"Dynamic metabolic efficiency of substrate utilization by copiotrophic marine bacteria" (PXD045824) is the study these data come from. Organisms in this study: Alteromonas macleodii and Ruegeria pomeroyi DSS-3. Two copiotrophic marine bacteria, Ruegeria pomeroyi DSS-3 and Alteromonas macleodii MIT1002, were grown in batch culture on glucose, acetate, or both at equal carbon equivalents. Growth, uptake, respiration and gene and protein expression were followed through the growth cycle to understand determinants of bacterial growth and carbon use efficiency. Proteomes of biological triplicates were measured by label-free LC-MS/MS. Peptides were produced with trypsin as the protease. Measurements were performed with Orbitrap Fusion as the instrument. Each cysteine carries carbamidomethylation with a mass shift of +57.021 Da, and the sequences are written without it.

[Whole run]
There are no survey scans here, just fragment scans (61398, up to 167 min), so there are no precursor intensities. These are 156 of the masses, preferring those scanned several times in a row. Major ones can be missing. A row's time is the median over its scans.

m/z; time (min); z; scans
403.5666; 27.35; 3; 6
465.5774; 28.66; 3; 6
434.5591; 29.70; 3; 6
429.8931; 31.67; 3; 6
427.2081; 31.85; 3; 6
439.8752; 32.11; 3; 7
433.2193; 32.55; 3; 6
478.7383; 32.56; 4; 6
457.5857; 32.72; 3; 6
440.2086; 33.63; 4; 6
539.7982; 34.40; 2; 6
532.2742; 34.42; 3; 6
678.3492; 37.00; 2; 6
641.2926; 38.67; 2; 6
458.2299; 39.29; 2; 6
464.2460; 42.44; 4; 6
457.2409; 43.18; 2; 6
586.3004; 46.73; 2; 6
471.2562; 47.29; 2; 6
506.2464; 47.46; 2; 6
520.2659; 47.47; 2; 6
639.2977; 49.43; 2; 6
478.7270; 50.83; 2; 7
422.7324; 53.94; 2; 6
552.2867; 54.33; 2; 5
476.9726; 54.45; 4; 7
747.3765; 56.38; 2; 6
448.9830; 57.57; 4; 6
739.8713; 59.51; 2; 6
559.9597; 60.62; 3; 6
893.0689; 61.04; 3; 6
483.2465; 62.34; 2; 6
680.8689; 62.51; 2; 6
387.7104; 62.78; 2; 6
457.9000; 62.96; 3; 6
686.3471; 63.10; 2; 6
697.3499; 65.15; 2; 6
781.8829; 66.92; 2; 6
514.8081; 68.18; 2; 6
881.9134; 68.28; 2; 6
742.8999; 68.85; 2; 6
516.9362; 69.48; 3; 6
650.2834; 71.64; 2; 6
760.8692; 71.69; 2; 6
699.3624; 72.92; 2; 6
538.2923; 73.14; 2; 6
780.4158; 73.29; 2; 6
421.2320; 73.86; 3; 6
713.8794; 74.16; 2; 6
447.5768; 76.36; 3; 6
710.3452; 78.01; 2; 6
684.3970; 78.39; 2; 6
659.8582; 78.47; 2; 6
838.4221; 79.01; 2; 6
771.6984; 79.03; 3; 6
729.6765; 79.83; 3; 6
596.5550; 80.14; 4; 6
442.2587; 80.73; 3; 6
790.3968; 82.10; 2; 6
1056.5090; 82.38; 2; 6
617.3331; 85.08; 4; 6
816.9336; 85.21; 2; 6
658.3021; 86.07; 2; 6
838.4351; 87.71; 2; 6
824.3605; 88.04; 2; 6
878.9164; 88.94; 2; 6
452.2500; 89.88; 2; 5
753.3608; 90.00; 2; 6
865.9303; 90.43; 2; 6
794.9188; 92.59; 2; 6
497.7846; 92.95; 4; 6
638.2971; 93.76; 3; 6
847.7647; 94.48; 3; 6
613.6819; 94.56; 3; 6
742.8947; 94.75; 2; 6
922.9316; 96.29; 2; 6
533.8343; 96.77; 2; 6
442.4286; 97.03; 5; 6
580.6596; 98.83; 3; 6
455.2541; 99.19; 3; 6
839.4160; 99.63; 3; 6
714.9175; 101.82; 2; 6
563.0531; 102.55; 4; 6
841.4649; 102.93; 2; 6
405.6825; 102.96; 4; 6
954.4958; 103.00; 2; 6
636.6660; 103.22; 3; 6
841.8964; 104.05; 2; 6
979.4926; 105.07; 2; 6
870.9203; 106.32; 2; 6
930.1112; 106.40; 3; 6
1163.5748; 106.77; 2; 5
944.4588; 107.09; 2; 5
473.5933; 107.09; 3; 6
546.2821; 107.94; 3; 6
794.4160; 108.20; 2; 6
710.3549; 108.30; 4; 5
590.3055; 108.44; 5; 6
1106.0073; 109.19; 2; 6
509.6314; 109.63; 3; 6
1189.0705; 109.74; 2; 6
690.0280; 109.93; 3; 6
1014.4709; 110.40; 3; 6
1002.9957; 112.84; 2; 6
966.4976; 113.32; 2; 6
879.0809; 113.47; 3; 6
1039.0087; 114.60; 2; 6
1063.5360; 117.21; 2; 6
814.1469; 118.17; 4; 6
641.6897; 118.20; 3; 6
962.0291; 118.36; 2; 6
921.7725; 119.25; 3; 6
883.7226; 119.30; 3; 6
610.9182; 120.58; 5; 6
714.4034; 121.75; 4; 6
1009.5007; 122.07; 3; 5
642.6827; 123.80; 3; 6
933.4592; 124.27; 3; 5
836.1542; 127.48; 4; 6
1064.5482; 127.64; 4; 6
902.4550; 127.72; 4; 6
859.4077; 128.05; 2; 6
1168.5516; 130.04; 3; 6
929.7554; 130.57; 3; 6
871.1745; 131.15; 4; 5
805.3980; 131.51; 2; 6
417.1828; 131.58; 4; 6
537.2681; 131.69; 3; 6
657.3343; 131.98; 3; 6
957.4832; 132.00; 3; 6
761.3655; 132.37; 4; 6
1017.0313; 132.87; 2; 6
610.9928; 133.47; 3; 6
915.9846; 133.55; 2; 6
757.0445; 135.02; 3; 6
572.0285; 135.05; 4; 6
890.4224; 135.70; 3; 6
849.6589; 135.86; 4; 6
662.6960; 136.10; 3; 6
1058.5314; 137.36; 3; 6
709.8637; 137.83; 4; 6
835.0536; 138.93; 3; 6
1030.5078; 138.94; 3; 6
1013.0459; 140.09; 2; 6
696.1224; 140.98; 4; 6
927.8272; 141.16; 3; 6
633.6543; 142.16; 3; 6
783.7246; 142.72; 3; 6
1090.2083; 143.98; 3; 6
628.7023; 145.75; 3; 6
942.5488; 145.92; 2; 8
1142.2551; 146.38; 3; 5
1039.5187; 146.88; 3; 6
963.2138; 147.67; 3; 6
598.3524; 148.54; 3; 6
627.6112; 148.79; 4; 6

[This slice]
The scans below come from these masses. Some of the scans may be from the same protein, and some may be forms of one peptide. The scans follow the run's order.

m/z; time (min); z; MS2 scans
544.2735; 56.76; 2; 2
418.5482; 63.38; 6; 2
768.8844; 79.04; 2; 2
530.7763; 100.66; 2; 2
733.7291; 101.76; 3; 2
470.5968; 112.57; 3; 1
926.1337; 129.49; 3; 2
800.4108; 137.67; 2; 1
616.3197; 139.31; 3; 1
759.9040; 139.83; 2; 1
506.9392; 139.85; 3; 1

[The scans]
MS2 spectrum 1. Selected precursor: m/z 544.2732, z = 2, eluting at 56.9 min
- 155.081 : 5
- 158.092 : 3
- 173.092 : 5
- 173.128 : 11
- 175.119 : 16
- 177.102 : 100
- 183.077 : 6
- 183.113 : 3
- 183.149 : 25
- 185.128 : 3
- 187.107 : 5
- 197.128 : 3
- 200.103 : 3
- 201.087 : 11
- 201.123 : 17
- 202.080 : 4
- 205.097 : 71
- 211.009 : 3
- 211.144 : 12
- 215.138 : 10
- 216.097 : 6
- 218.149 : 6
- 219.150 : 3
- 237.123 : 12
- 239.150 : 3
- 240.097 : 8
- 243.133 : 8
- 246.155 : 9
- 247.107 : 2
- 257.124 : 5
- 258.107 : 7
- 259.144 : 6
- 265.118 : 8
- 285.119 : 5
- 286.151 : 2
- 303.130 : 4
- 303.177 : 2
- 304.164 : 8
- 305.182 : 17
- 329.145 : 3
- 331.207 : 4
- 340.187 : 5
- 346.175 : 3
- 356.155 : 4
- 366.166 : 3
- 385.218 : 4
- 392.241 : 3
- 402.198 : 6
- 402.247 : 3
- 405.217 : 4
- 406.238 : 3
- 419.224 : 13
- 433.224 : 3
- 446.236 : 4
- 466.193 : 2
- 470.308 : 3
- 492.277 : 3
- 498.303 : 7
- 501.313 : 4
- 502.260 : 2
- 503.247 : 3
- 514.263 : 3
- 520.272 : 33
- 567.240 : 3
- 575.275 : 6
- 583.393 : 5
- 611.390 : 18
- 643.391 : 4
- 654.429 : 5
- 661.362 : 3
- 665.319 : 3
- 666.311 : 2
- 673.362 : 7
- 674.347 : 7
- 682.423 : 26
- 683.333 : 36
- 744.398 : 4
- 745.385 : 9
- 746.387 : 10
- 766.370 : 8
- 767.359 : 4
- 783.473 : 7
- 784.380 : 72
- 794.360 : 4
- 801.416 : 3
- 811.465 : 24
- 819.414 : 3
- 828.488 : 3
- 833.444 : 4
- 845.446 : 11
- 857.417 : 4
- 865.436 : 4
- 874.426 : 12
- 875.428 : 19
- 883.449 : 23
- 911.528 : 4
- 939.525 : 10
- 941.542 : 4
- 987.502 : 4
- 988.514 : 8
Best match: GFVTYTNSAK (99%)
Source protein: Competence/damage-inducible protein CinA domain protein (SPO2092, Q5LRN3)
Assignments:
177.102 a2
201.123 y2-NH3
202.080 NS internal
205.097 b2
216.097 TN internal
218.149 y2
237.123 TY-CO internal
247.107 TY-H2O internal
265.118 TY internal
285.119 TNS-H2O internal
286.151 b3-H2O
303.130 TNS internal
304.164 b3
305.182 y3
366.166 TYT internal
402.198 y4-NH3
419.224 y4
433.224 y8-H2O(2+)
466.193 YTNS internal
502.260 y5-H2O
503.247 y5-NH3
520.272 y5
665.319 y6-H2O
666.311 y6-NH3
683.333 y6
766.370 y7-H2O
767.359 y7-NH3
784.380 y7
865.436 y8-H2O
883.449 y8

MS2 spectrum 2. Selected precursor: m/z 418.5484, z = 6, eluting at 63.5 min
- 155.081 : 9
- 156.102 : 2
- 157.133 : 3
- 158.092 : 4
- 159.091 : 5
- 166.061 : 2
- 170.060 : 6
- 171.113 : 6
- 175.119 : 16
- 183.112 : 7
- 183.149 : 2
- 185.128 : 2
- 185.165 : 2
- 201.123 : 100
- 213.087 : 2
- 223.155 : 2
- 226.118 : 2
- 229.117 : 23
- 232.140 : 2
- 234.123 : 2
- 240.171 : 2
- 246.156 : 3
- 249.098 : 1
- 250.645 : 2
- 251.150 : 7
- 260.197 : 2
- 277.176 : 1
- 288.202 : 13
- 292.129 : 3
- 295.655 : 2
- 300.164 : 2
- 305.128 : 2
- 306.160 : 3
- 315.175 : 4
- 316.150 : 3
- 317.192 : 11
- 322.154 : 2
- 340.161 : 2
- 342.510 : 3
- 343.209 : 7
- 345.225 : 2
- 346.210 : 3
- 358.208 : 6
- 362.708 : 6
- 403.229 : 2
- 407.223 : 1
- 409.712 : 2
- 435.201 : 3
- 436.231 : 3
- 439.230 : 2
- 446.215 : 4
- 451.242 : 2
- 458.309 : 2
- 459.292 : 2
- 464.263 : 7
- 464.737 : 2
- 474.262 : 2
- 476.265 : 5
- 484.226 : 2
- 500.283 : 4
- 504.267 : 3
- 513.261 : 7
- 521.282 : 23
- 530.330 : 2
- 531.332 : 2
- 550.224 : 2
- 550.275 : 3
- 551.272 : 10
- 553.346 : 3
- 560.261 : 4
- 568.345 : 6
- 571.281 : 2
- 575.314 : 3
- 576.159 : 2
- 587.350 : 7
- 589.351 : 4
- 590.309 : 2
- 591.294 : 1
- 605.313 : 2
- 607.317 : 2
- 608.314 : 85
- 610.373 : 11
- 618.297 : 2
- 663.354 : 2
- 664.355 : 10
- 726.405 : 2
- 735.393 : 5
Best match: not identified
Several fragments fit a peptide of similar m/z: TTHVPAIALAQK (3+), giving b3 340.161, y3 346.210, b4 439.230, y4 459.292, y5 530.330, b6 607.317

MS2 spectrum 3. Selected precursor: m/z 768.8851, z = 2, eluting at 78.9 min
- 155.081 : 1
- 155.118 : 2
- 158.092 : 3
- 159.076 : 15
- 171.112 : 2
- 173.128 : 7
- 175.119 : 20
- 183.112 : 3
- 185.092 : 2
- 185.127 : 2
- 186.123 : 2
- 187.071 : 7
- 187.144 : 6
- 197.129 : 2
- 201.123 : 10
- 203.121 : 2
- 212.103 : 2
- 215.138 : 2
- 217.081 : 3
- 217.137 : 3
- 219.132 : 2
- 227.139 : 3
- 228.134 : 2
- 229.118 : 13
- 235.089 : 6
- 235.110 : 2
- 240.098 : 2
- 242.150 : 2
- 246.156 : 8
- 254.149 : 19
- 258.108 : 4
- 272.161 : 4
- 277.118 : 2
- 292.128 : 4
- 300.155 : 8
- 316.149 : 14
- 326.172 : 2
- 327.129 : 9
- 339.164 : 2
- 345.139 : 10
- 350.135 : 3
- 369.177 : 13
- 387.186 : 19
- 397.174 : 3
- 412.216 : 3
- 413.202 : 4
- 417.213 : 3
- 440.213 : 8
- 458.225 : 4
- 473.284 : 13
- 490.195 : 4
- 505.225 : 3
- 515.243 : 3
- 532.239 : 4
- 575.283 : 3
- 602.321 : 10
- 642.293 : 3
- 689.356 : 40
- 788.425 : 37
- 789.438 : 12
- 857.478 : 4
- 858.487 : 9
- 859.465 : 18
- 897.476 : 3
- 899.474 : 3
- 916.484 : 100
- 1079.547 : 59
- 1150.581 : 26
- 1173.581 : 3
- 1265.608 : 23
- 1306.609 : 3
Best match: ASLDAYGAVSEQVAR (99%)
Source protein: Competence/damage-inducible protein CinA domain protein (SPO2092, Q5LRN3)
Assignments:
158.092 y1-NH3
159.076 b2
171.112 AV internal
173.128 SL-CO internal
175.119 y1
183.112 SL-H2O internal
187.071 DA internal
201.123 SL internal
217.081 SE internal
228.134 QV internal
229.118 LD internal
240.098 EQ-H2O internal
246.156 y2
254.149 b3-H2O
258.108 EQ internal
272.161 b3
292.128 AYG internal
300.155 LDA internal
316.149 SLD internal
327.129 SEQ-H2O internal
345.139 SEQ internal
350.135 DAY internal
369.177 b4-H2O
387.186 b4
440.213 b5-H2O
458.225 b5
473.284 y4
602.321 y5
689.356 y6
788.425 y7
859.465 y8
916.484 y9
1079.547 y10
1150.581 y11
1265.608 y12

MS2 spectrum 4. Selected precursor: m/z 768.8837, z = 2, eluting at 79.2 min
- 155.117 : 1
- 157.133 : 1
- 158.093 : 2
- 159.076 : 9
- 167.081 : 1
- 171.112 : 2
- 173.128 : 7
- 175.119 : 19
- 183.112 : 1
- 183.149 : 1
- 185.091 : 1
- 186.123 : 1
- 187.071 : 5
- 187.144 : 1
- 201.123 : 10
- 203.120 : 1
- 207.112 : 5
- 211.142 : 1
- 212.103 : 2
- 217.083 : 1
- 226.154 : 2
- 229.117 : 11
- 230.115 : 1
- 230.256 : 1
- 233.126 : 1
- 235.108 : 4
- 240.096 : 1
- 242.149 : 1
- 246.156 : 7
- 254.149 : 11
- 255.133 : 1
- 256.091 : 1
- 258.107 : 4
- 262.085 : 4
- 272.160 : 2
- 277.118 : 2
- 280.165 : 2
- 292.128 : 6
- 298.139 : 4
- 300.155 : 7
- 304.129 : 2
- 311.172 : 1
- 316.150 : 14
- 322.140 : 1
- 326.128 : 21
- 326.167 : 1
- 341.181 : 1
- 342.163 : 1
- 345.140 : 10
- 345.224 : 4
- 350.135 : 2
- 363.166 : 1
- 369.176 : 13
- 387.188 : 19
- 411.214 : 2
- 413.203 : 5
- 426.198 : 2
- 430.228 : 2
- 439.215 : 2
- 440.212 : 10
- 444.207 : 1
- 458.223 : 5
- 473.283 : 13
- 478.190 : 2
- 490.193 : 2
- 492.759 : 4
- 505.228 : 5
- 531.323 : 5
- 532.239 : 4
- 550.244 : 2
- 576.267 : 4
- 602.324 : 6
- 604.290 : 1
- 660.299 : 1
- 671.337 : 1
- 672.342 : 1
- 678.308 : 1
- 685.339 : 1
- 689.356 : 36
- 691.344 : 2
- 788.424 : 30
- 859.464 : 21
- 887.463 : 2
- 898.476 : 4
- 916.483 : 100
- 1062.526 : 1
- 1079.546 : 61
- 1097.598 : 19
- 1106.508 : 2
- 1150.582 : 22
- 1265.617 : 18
Same precursor as scan 3 and at about the same time. The peaks in common include that scan's y5, y6, y7, y8, y9, y10, y11 and y12.
Best match: ASLDAYGAVSEQVAR (99%)
Source protein: Competence/damage-inducible protein CinA domain protein (SPO2092, Q5LRN3)
Assignments:
158.093 y1-NH3
159.076 b2
171.112 AV internal
173.128 SL-CO internal
175.119 y1
183.112 SL-H2O internal
187.071 DA internal
201.123 SL internal
207.112 AY-CO internal
217.083 SE internal
229.117 LD internal
230.115 EQ-CO internal
235.108 AY internal
240.096 EQ-H2O internal
246.156 y2
254.149 b3-H2O
258.107 EQ internal
272.160 b3
292.128 AYG internal
298.139 SLD-H2O internal
300.155 LDA internal
316.150 SLD internal
345.140 SEQ internal
345.224 y3
350.135 DAY internal
363.166 AYGA internal
369.176 b4-H2O
387.188 b4
430.228 a5
440.212 b5-H2O
444.207 VSEQ internal
458.223 b5
473.283 y4
602.324 y5
660.299 b7-H2O
678.308 b7
689.356 y6
788.424 y7
859.464 y8
898.476 y9-H2O
916.483 y9
1062.526 y10-NH3
1079.546 y10
1150.582 y11
1265.617 y12

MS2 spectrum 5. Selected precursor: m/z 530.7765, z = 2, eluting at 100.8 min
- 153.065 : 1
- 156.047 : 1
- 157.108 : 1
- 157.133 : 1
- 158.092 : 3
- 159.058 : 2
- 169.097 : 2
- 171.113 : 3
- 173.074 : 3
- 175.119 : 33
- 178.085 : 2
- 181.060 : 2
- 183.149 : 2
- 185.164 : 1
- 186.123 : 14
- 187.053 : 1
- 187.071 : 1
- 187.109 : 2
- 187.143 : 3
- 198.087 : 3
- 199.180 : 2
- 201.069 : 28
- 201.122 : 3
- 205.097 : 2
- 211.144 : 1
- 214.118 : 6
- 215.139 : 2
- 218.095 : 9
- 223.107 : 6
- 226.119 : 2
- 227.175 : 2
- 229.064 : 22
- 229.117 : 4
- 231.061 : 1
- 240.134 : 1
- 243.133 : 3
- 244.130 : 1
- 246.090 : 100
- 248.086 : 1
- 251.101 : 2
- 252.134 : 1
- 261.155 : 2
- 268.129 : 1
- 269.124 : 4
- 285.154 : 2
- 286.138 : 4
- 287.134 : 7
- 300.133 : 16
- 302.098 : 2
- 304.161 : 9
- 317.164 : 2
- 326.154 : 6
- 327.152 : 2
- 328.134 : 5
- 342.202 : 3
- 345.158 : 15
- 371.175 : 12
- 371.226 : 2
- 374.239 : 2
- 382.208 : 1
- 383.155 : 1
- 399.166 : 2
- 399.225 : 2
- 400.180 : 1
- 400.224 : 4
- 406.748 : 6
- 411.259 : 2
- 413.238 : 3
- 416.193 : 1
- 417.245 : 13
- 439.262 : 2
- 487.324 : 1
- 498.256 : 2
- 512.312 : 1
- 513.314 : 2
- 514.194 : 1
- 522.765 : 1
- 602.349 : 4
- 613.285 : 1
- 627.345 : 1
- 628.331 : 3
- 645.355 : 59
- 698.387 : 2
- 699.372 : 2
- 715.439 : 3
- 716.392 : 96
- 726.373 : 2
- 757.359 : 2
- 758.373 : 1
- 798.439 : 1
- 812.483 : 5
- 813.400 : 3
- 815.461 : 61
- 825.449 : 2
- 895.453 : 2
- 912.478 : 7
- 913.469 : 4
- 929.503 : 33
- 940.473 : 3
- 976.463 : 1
Best match: MNVADLLER (99%)
Source protein: Competence/damage-inducible protein CinA domain protein (SPO2092, Q5LRN3)
Assignments:
157.108 y1-H2O
158.092 y1-NH3
171.113 VA internal
175.119 y1
186.123 NV-CO internal
187.071 AD internal
199.180 LL-CO internal
201.122 DL-CO internal
214.118 NV internal
215.139 LE-CO internal
218.095 a2
227.175 LL internal
229.064 b2-NH3
229.117 DL internal
243.133 LE internal
246.090 b2
285.154 NVA internal
286.138 VAD internal
287.134 y2-NH3
304.161 y2
317.164 a3
327.152 b3-H2O
328.134 b3-NH3
342.202 DLL internal
345.158 b3
399.166 b4-NH3
399.225 y7-H2O(2+)
400.180 NVAD internal
413.238 ADLL internal
416.193 b4
417.245 y3
514.194 b5-NH3
627.345 y5-H2O
628.331 y5-NH3
645.355 y5
698.387 y6-H2O
699.372 y6-NH3
716.392 y6
798.439 y7-NH3
815.461 y7
912.478 y8-NH3
929.503 y8
Apparently also in the isolation window: TPDDALYSLDHWR (3+), giving y3 498.256, b6 613.285, y6 813.400, b9 976.463

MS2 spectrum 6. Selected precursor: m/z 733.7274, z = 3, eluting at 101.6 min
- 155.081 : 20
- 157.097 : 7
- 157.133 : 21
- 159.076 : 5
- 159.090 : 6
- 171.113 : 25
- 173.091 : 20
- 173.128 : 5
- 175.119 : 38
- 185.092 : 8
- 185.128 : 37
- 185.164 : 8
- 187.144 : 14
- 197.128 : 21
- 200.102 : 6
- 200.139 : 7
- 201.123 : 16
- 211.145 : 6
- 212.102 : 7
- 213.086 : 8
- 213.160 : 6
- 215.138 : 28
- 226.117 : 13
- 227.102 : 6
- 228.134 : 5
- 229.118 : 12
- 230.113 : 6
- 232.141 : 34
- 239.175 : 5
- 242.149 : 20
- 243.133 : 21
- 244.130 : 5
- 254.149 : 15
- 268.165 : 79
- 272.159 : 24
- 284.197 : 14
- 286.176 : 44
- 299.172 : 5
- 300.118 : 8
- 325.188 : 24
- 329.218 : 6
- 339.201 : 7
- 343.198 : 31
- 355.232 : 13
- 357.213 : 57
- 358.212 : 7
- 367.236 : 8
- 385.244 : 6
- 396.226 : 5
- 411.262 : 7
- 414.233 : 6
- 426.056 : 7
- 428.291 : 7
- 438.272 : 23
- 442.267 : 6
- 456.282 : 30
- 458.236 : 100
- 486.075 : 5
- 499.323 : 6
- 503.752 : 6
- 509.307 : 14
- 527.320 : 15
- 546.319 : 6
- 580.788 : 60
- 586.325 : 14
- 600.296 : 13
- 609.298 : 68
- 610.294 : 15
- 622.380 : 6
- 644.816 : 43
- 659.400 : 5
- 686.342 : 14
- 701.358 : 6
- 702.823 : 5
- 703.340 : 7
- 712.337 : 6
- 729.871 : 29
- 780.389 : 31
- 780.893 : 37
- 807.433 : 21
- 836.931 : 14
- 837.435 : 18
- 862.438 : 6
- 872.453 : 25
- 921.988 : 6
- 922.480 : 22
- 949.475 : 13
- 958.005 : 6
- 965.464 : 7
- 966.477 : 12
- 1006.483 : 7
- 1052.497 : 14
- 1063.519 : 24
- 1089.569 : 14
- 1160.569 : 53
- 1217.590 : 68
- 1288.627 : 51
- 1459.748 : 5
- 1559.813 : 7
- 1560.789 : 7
Best match: ATLAVAITGIAGPGGSEFKPEGR (99%)
Source protein: Competence/damage-inducible protein CinA domain protein (SPO2092, Q5LRN3)
Assignments:
155.081 b2-H2O
157.133 LA-CO internal
159.076 TG internal
171.113 AV internal
173.091 b2
175.119 y1
185.128 LA internal
187.144 TL-CO internal
197.128 TL-H2O internal
212.102 GPG internal
215.138 TL internal
226.117 AGP internal
227.102 PE internal
232.141 y2
242.149 AVA internal
254.149 ITG-H2O internal
268.165 b3-H2O
272.159 ITG internal
284.197 LAV internal
286.176 b3
299.172 GIAG internal
329.218 a4
339.201 b4-H2O
343.198 AITG internal
355.232 LAVA internal
357.213 b4
385.244 TLAV internal
438.272 b5-H2O
456.282 b5
458.236 y4
499.323 a6
503.752 y9(2+)
509.307 b6-H2O
527.320 b6
580.788 y11(2+)
586.325 y5
600.296 y12-H2O(2+)
609.298 y12(2+)
644.816 y13(2+)
701.358 y14(2+)
729.871 y15(2+)
780.389 y16(2+)
780.893 y16(2+) 13C
836.931 y17(2+)
837.435 y17(2+) 13C
862.438 y7
872.453 y18(2+)
921.988 y19(2+)
949.475 y8
1063.519 y10
1160.569 y11
1217.590 y12
1288.627 y13

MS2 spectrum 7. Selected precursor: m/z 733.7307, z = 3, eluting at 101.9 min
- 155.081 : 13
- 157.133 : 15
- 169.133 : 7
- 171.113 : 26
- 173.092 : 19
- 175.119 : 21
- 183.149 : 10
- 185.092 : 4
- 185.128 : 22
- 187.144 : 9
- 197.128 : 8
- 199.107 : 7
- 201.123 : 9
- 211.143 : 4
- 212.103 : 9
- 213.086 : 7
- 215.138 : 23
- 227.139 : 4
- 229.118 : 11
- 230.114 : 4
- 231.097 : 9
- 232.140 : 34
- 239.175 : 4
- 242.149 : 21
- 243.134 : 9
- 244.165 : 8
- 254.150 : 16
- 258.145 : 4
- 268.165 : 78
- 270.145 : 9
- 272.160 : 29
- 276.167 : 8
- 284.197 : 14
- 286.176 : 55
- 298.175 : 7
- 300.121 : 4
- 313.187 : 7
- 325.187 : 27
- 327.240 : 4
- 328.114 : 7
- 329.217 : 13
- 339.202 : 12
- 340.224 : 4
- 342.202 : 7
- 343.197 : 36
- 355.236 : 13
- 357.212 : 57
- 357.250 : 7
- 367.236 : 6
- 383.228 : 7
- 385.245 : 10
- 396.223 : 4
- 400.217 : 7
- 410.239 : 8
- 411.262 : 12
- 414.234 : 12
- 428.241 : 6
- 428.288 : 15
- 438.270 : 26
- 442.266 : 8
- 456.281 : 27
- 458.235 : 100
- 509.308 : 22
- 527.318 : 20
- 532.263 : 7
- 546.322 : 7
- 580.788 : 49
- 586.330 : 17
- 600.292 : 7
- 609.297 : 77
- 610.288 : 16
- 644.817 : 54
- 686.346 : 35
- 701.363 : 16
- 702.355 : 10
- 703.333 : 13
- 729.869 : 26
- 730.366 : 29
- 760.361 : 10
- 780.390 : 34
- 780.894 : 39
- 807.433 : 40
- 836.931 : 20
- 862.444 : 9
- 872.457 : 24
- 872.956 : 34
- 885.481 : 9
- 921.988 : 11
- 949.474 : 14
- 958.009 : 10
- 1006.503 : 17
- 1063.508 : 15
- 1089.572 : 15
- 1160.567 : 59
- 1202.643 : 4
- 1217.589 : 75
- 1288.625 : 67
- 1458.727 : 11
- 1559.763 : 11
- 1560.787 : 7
The same precursor as scan 6 and at about the same time. Shared peaks include scan 6's y13, y13(2+), y14(2+), y15(2+), y16(2+), y17(2+), y18(2+) and y19(2+).
Best match: ATLAVAITGIAGPGGSEFKPEGR (99%)
Source protein: Competence/damage-inducible protein CinA domain protein (SPO2092, Q5LRN3)
Assignments:
155.081 b2-H2O
157.133 LA-CO internal
171.113 AV internal
173.092 b2
175.119 y1
185.128 LA internal
187.144 TL-CO internal
197.128 TL-H2O internal
212.103 GPG internal
215.138 TL internal
232.140 y2
242.149 AVA internal
254.150 ITG-H2O internal
268.165 b3-H2O
272.160 ITG internal
284.197 LAV internal
286.176 b3
329.217 a4
339.202 b4-H2O
343.197 AITG internal
355.236 LAVA internal
357.212 b4
385.245 TLAV internal
428.288 a5
438.270 b5-H2O
456.281 b5
458.235 y4
509.308 b6-H2O
527.318 b6
532.263 y10(2+)
580.788 y11(2+)
586.330 y5
600.292 y12-H2O(2+)
609.297 y12(2+)
644.817 y13(2+)
701.363 y14(2+)
729.869 y15(2+)
730.366 y15(2+) 13C
780.390 y16(2+)
780.894 y16(2+) 13C
836.931 y17(2+)
862.444 y7
872.457 y18(2+)
872.956 y18(2+) 13C
921.988 y19(2+)
949.474 y8
1006.503 y9
1063.508 y10
1160.567 y11
1217.589 y12
1288.625 y13
1458.727 y15

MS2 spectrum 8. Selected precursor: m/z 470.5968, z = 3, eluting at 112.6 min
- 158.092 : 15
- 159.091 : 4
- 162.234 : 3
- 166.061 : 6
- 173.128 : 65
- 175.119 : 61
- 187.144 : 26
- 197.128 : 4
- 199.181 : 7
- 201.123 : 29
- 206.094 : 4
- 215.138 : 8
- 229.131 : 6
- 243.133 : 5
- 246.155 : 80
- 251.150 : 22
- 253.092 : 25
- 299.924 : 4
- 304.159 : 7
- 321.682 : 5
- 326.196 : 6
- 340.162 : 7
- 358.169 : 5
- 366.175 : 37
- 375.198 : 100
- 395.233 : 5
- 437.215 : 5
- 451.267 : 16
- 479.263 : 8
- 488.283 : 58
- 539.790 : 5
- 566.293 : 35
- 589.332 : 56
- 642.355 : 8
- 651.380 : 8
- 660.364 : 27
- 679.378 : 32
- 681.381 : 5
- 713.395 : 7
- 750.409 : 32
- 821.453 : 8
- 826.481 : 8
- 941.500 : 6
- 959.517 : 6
Best match: SILHDLAATIEAR (99%)
Source protein: Phosphoribosyl-ATP pyrophosphatase (hisE, Q5LUA0)
Assignments:
158.092 y1-NH3
173.128 a2
175.119 y1
187.144 TI-CO internal
197.128 TI-H2O internal
201.123 b2
215.138 TI internal
229.131 y2-NH3
243.133 IE internal
246.155 y2
251.150 LH internal
253.092 HD internal
321.682 y6-H2O(2+)
358.169 y3-NH3
366.175 LHD internal
375.198 y3
437.215 HDLA internal
451.267 b4
479.263 ILHD internal
488.283 y4
539.790 y10-H2O(2+)
566.293 b5
589.332 y5
642.355 y6-H2O
651.380 a6
660.364 y6
679.378 b6
713.395 y7-H2O
750.409 b7
821.453 b8
826.481 y8-H2O
941.500 y9-H2O
959.517 y9

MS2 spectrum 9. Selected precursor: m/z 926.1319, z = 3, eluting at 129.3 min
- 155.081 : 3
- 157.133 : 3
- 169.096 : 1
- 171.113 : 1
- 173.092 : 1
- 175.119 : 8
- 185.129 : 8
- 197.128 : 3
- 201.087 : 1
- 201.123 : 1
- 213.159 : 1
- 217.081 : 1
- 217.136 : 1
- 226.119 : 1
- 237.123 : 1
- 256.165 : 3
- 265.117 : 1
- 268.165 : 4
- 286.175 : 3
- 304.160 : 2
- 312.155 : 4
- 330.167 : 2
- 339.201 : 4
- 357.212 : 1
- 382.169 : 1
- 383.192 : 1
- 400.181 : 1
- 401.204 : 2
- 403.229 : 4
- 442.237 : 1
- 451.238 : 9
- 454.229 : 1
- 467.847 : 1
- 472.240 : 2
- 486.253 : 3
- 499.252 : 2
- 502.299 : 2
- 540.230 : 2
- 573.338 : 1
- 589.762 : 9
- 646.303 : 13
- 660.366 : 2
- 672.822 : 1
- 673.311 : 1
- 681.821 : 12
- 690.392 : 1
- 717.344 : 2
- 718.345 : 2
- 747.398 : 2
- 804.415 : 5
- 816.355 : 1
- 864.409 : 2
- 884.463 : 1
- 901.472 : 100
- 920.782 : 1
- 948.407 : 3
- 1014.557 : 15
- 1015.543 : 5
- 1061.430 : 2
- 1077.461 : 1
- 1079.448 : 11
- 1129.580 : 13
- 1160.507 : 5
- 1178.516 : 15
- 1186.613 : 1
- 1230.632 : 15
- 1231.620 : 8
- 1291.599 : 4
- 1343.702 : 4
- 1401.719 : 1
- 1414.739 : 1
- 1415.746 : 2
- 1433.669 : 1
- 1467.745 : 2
Best match: IATAESCTGGMVIAALTDIPGSSAVVER (99%)
Source protein: Competence/damage-inducible protein CinA domain protein (SPO2092, Q5LRN3)
Assignments:
155.081 PG internal
157.133 a2
171.113 AV internal
173.092 AT internal
175.119 y1
185.129 b2
201.087 AE internal
213.159 VI internal
217.081 ES internal
256.165 IAA internal
268.165 b3-H2O
286.175 b3
304.160 y2
312.155 LTD-H2O internal
330.167 LTD internal
339.201 b4-H2O
357.212 b4
383.192 DIPG internal
400.181 PGSSA internal
401.204 ALTD internal
403.229 y3
442.237 y9-H2O(2+)
451.238 y9(2+)
486.253 b5
499.252 PGSSAV internal
502.299 y4
573.338 y5
660.366 y6
747.398 y7
804.415 y8
816.355 b8-H2O
901.472 y9
948.407 b10
1014.557 y10
1061.430 b11-H2O
1079.448 b11
1129.580 y11
1160.507 b12-H2O
1178.516 b12
1230.632 y12
1291.599 b13
1343.702 y13
1414.739 y14
1415.746 y14 13C
1433.669 b15

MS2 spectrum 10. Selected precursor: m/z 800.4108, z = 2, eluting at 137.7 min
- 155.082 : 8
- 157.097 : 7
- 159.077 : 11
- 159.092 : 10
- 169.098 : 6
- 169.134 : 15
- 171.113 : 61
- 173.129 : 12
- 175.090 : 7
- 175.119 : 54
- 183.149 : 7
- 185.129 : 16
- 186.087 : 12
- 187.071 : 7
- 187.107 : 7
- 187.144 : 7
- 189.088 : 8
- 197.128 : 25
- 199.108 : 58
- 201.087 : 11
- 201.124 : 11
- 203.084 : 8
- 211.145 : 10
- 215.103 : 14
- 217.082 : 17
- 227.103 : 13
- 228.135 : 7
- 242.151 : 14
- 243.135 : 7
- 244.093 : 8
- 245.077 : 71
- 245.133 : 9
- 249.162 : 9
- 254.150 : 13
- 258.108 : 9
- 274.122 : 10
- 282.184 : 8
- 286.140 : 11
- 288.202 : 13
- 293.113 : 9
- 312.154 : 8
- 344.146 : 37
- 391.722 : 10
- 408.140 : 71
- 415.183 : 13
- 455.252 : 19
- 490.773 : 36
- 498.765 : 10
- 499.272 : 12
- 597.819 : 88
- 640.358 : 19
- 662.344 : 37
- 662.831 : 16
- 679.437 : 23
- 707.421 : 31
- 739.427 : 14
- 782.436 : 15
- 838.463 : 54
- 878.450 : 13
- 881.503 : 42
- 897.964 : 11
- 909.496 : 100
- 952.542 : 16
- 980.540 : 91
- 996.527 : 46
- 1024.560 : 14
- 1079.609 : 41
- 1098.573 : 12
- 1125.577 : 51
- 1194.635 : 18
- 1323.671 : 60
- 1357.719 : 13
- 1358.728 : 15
Best match: none found

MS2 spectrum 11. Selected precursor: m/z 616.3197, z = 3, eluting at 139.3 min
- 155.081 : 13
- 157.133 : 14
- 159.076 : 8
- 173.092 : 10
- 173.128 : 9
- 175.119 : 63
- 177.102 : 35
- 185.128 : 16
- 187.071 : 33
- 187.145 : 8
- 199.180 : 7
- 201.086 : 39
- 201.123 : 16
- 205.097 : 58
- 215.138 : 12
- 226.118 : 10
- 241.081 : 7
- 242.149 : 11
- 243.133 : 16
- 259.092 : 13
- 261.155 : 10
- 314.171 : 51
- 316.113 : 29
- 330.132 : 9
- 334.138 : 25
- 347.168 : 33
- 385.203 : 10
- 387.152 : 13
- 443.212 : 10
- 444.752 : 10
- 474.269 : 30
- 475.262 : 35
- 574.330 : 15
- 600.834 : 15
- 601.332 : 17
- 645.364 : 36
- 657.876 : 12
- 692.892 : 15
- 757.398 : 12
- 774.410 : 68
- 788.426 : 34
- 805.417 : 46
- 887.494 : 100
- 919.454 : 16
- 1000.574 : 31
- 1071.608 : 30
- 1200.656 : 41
Best match: FGEEAIEAIIEAVKGDR (99%)
Source protein: Phosphoribosyl-ATP pyrophosphatase (hisE, Q5LUA0)
Assignments:
157.133 AI-CO internal
159.076 GE-CO internal
173.092 EA-CO internal
175.119 y1
177.102 a2
185.128 AI internal
187.071 GE internal
201.086 EA internal
205.097 b2
215.138 IE-CO internal
241.081 EE-H2O internal
243.133 IE internal
259.092 EE internal
314.171 EAI internal
316.113 GEE internal
334.138 b3
347.168 y3
387.152 GEEA internal
443.212 EEAI internal
475.262 y4
574.330 y5
600.834 y11(2+)
601.332 y11(2+) 13C
645.364 y6
692.892 y13(2+)
774.410 y7
887.494 y8
1000.574 y9
1071.608 y10
1200.656 y11

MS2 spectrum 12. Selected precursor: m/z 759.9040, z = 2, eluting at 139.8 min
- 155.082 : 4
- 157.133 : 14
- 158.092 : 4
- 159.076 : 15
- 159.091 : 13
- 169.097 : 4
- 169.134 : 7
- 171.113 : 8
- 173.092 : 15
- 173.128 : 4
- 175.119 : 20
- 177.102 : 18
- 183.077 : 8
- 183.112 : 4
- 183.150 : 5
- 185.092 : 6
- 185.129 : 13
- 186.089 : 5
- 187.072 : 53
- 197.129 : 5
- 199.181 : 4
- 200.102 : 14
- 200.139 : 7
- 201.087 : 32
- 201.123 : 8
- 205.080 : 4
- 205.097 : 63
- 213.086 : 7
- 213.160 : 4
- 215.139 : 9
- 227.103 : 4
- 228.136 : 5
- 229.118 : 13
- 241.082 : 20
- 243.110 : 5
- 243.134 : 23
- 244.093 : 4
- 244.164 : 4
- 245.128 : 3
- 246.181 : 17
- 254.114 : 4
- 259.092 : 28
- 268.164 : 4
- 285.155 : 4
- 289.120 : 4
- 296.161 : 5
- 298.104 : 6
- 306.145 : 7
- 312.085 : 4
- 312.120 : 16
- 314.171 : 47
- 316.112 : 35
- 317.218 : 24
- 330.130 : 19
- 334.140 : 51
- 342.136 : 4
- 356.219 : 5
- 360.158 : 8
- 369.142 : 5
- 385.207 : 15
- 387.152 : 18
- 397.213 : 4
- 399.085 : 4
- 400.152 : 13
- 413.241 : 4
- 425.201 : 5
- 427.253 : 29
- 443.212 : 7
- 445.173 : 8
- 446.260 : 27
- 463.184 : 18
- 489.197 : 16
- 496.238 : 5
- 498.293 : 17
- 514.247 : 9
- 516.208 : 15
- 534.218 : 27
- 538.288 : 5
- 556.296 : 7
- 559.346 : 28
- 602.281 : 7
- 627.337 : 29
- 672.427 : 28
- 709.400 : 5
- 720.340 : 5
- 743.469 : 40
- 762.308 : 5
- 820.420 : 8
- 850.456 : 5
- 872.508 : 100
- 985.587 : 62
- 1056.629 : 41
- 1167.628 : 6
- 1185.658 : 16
Relative to scan 11, this peptide measures about 328.14 Da lighter. Shared peaks include scan 11's b2 and b3. Moved by the same mass: scan 11's y5 to 246.181 (y2 here), y6 to 317.218 (y3 here), y7 to 446.260 (y4 here), y8 to 559.346 (y5 here), y9 to 672.427 (y6 here).
Best match: FGEEAIEAIIEAVK (99%)
Source protein: Phosphoribosyl-ATP pyrophosphatase (hisE, Q5LUA0)
Assignments:
157.133 AI-CO internal
159.076 GE-CO internal
171.113 AV internal
173.092 EA-CO internal
177.102 a2
183.077 EA-H2O internal
185.129 AI internal
187.072 GE internal
201.087 EA internal
205.097 b2
215.139 IE-CO internal
241.082 EE-H2O internal
243.134 IE internal
246.181 y2
259.092 EE internal
296.161 EAI-H2O internal
298.104 GEE-H2O internal
306.145 a3
312.120 EEA-H2O internal
314.171 EAI internal
316.112 GEE internal
317.218 y3
330.130 EEA internal
334.140 b3
356.219 IIE internal
385.207 AIEA internal
387.152 GEEA internal
413.241 IEAV internal
427.253 IEAI internal
443.212 EEAI internal
445.173 b4-H2O
446.260 y4
463.184 b4
516.208 b5-H2O
534.218 b5
559.346 y5
672.427 y6
743.469 y7
872.508 y8
985.587 y9
1056.629 y10
1185.658 y11

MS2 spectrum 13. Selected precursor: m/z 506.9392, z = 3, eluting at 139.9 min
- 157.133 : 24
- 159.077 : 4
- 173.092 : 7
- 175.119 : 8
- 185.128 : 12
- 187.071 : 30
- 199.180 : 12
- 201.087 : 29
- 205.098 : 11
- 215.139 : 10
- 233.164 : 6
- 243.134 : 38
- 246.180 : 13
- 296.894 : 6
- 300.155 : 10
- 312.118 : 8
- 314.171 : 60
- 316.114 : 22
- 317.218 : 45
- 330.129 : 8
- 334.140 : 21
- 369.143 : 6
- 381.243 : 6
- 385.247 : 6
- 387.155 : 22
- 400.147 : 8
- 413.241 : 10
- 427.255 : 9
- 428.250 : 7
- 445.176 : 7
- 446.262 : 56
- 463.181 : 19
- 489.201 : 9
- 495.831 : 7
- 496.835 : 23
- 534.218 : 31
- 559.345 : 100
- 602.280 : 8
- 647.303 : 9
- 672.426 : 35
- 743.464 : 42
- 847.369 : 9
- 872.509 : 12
The same neutral mass as scan 12, at another charge and at about the same time. Shared peaks include that scan's b5, y2, y3, y4, y5, y6, y7 and y8.
Best match: FGEEAIEAIIEAVK (99%)
Source protein: Phosphoribosyl-ATP pyrophosphatase (hisE, Q5LUA0)
Assignments:
157.133 AI-CO internal
159.077 GE-CO internal
173.092 EA-CO internal
185.128 AI internal
187.071 GE internal
201.087 EA internal
205.098 b2
215.139 IE-CO internal
243.134 IE internal
246.180 y2
300.155 EAV internal
312.118 EEA-H2O internal
314.171 EAI internal
316.114 GEE internal
317.218 y3
330.129 EEA internal
334.140 b3
413.241 IEAV internal
427.255 IEAI internal
428.250 y4-H2O
445.176 b4-H2O
446.262 y4
463.181 b4
534.218 b5
559.345 y5
647.303 b6
672.426 y6
743.464 y7
872.509 y8

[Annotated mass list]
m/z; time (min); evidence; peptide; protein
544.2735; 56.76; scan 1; GFVTYTNSAK; Competence/damage-inducible protein CinA domain protein (Q5LRN3)
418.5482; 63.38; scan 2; unknown; -
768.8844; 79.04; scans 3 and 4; ASLDAYGAVSEQVAR; Competence/damage-inducible protein CinA domain protein (Q5LRN3)
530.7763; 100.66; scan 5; MNVADLLER; Competence/damage-inducible protein CinA domain protein (Q5LRN3)
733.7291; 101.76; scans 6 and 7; ATLAVAITGIAGPGGSEFKPEGR; Competence/damage-inducible protein CinA domain protein (Q5LRN3)
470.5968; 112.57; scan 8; SILHDLAATIEAR; hisE
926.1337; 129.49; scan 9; IATAESCTGGMVIAALTDIPGSSAVVER; Competence/damage-inducible protein CinA domain protein (Q5LRN3)
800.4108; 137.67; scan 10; unknown; -
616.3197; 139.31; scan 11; FGEEAIEAIIEAVKGDR; hisE
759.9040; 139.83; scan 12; FGEEAIEAIIEAVK; hisE
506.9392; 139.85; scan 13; FGEEAIEAIIEAVK; hisE

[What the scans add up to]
- Scans 1, 3, 4, 5, 6, 7 and 9: 5 peptides of Competence/damage-inducible protein CinA domain protein (SPO2092, Q5LRN3). These scans cover residues 1-9, 17-54, 63-77 and 89-111 of its 159 residues.
- Scans 8, 11, 12 and 13: 3 peptides of Phosphoribosyl-ATP pyrophosphatase (hisE, Q5LUA0). These scans cover residues 2-14 and 39-55 of its 105 residues.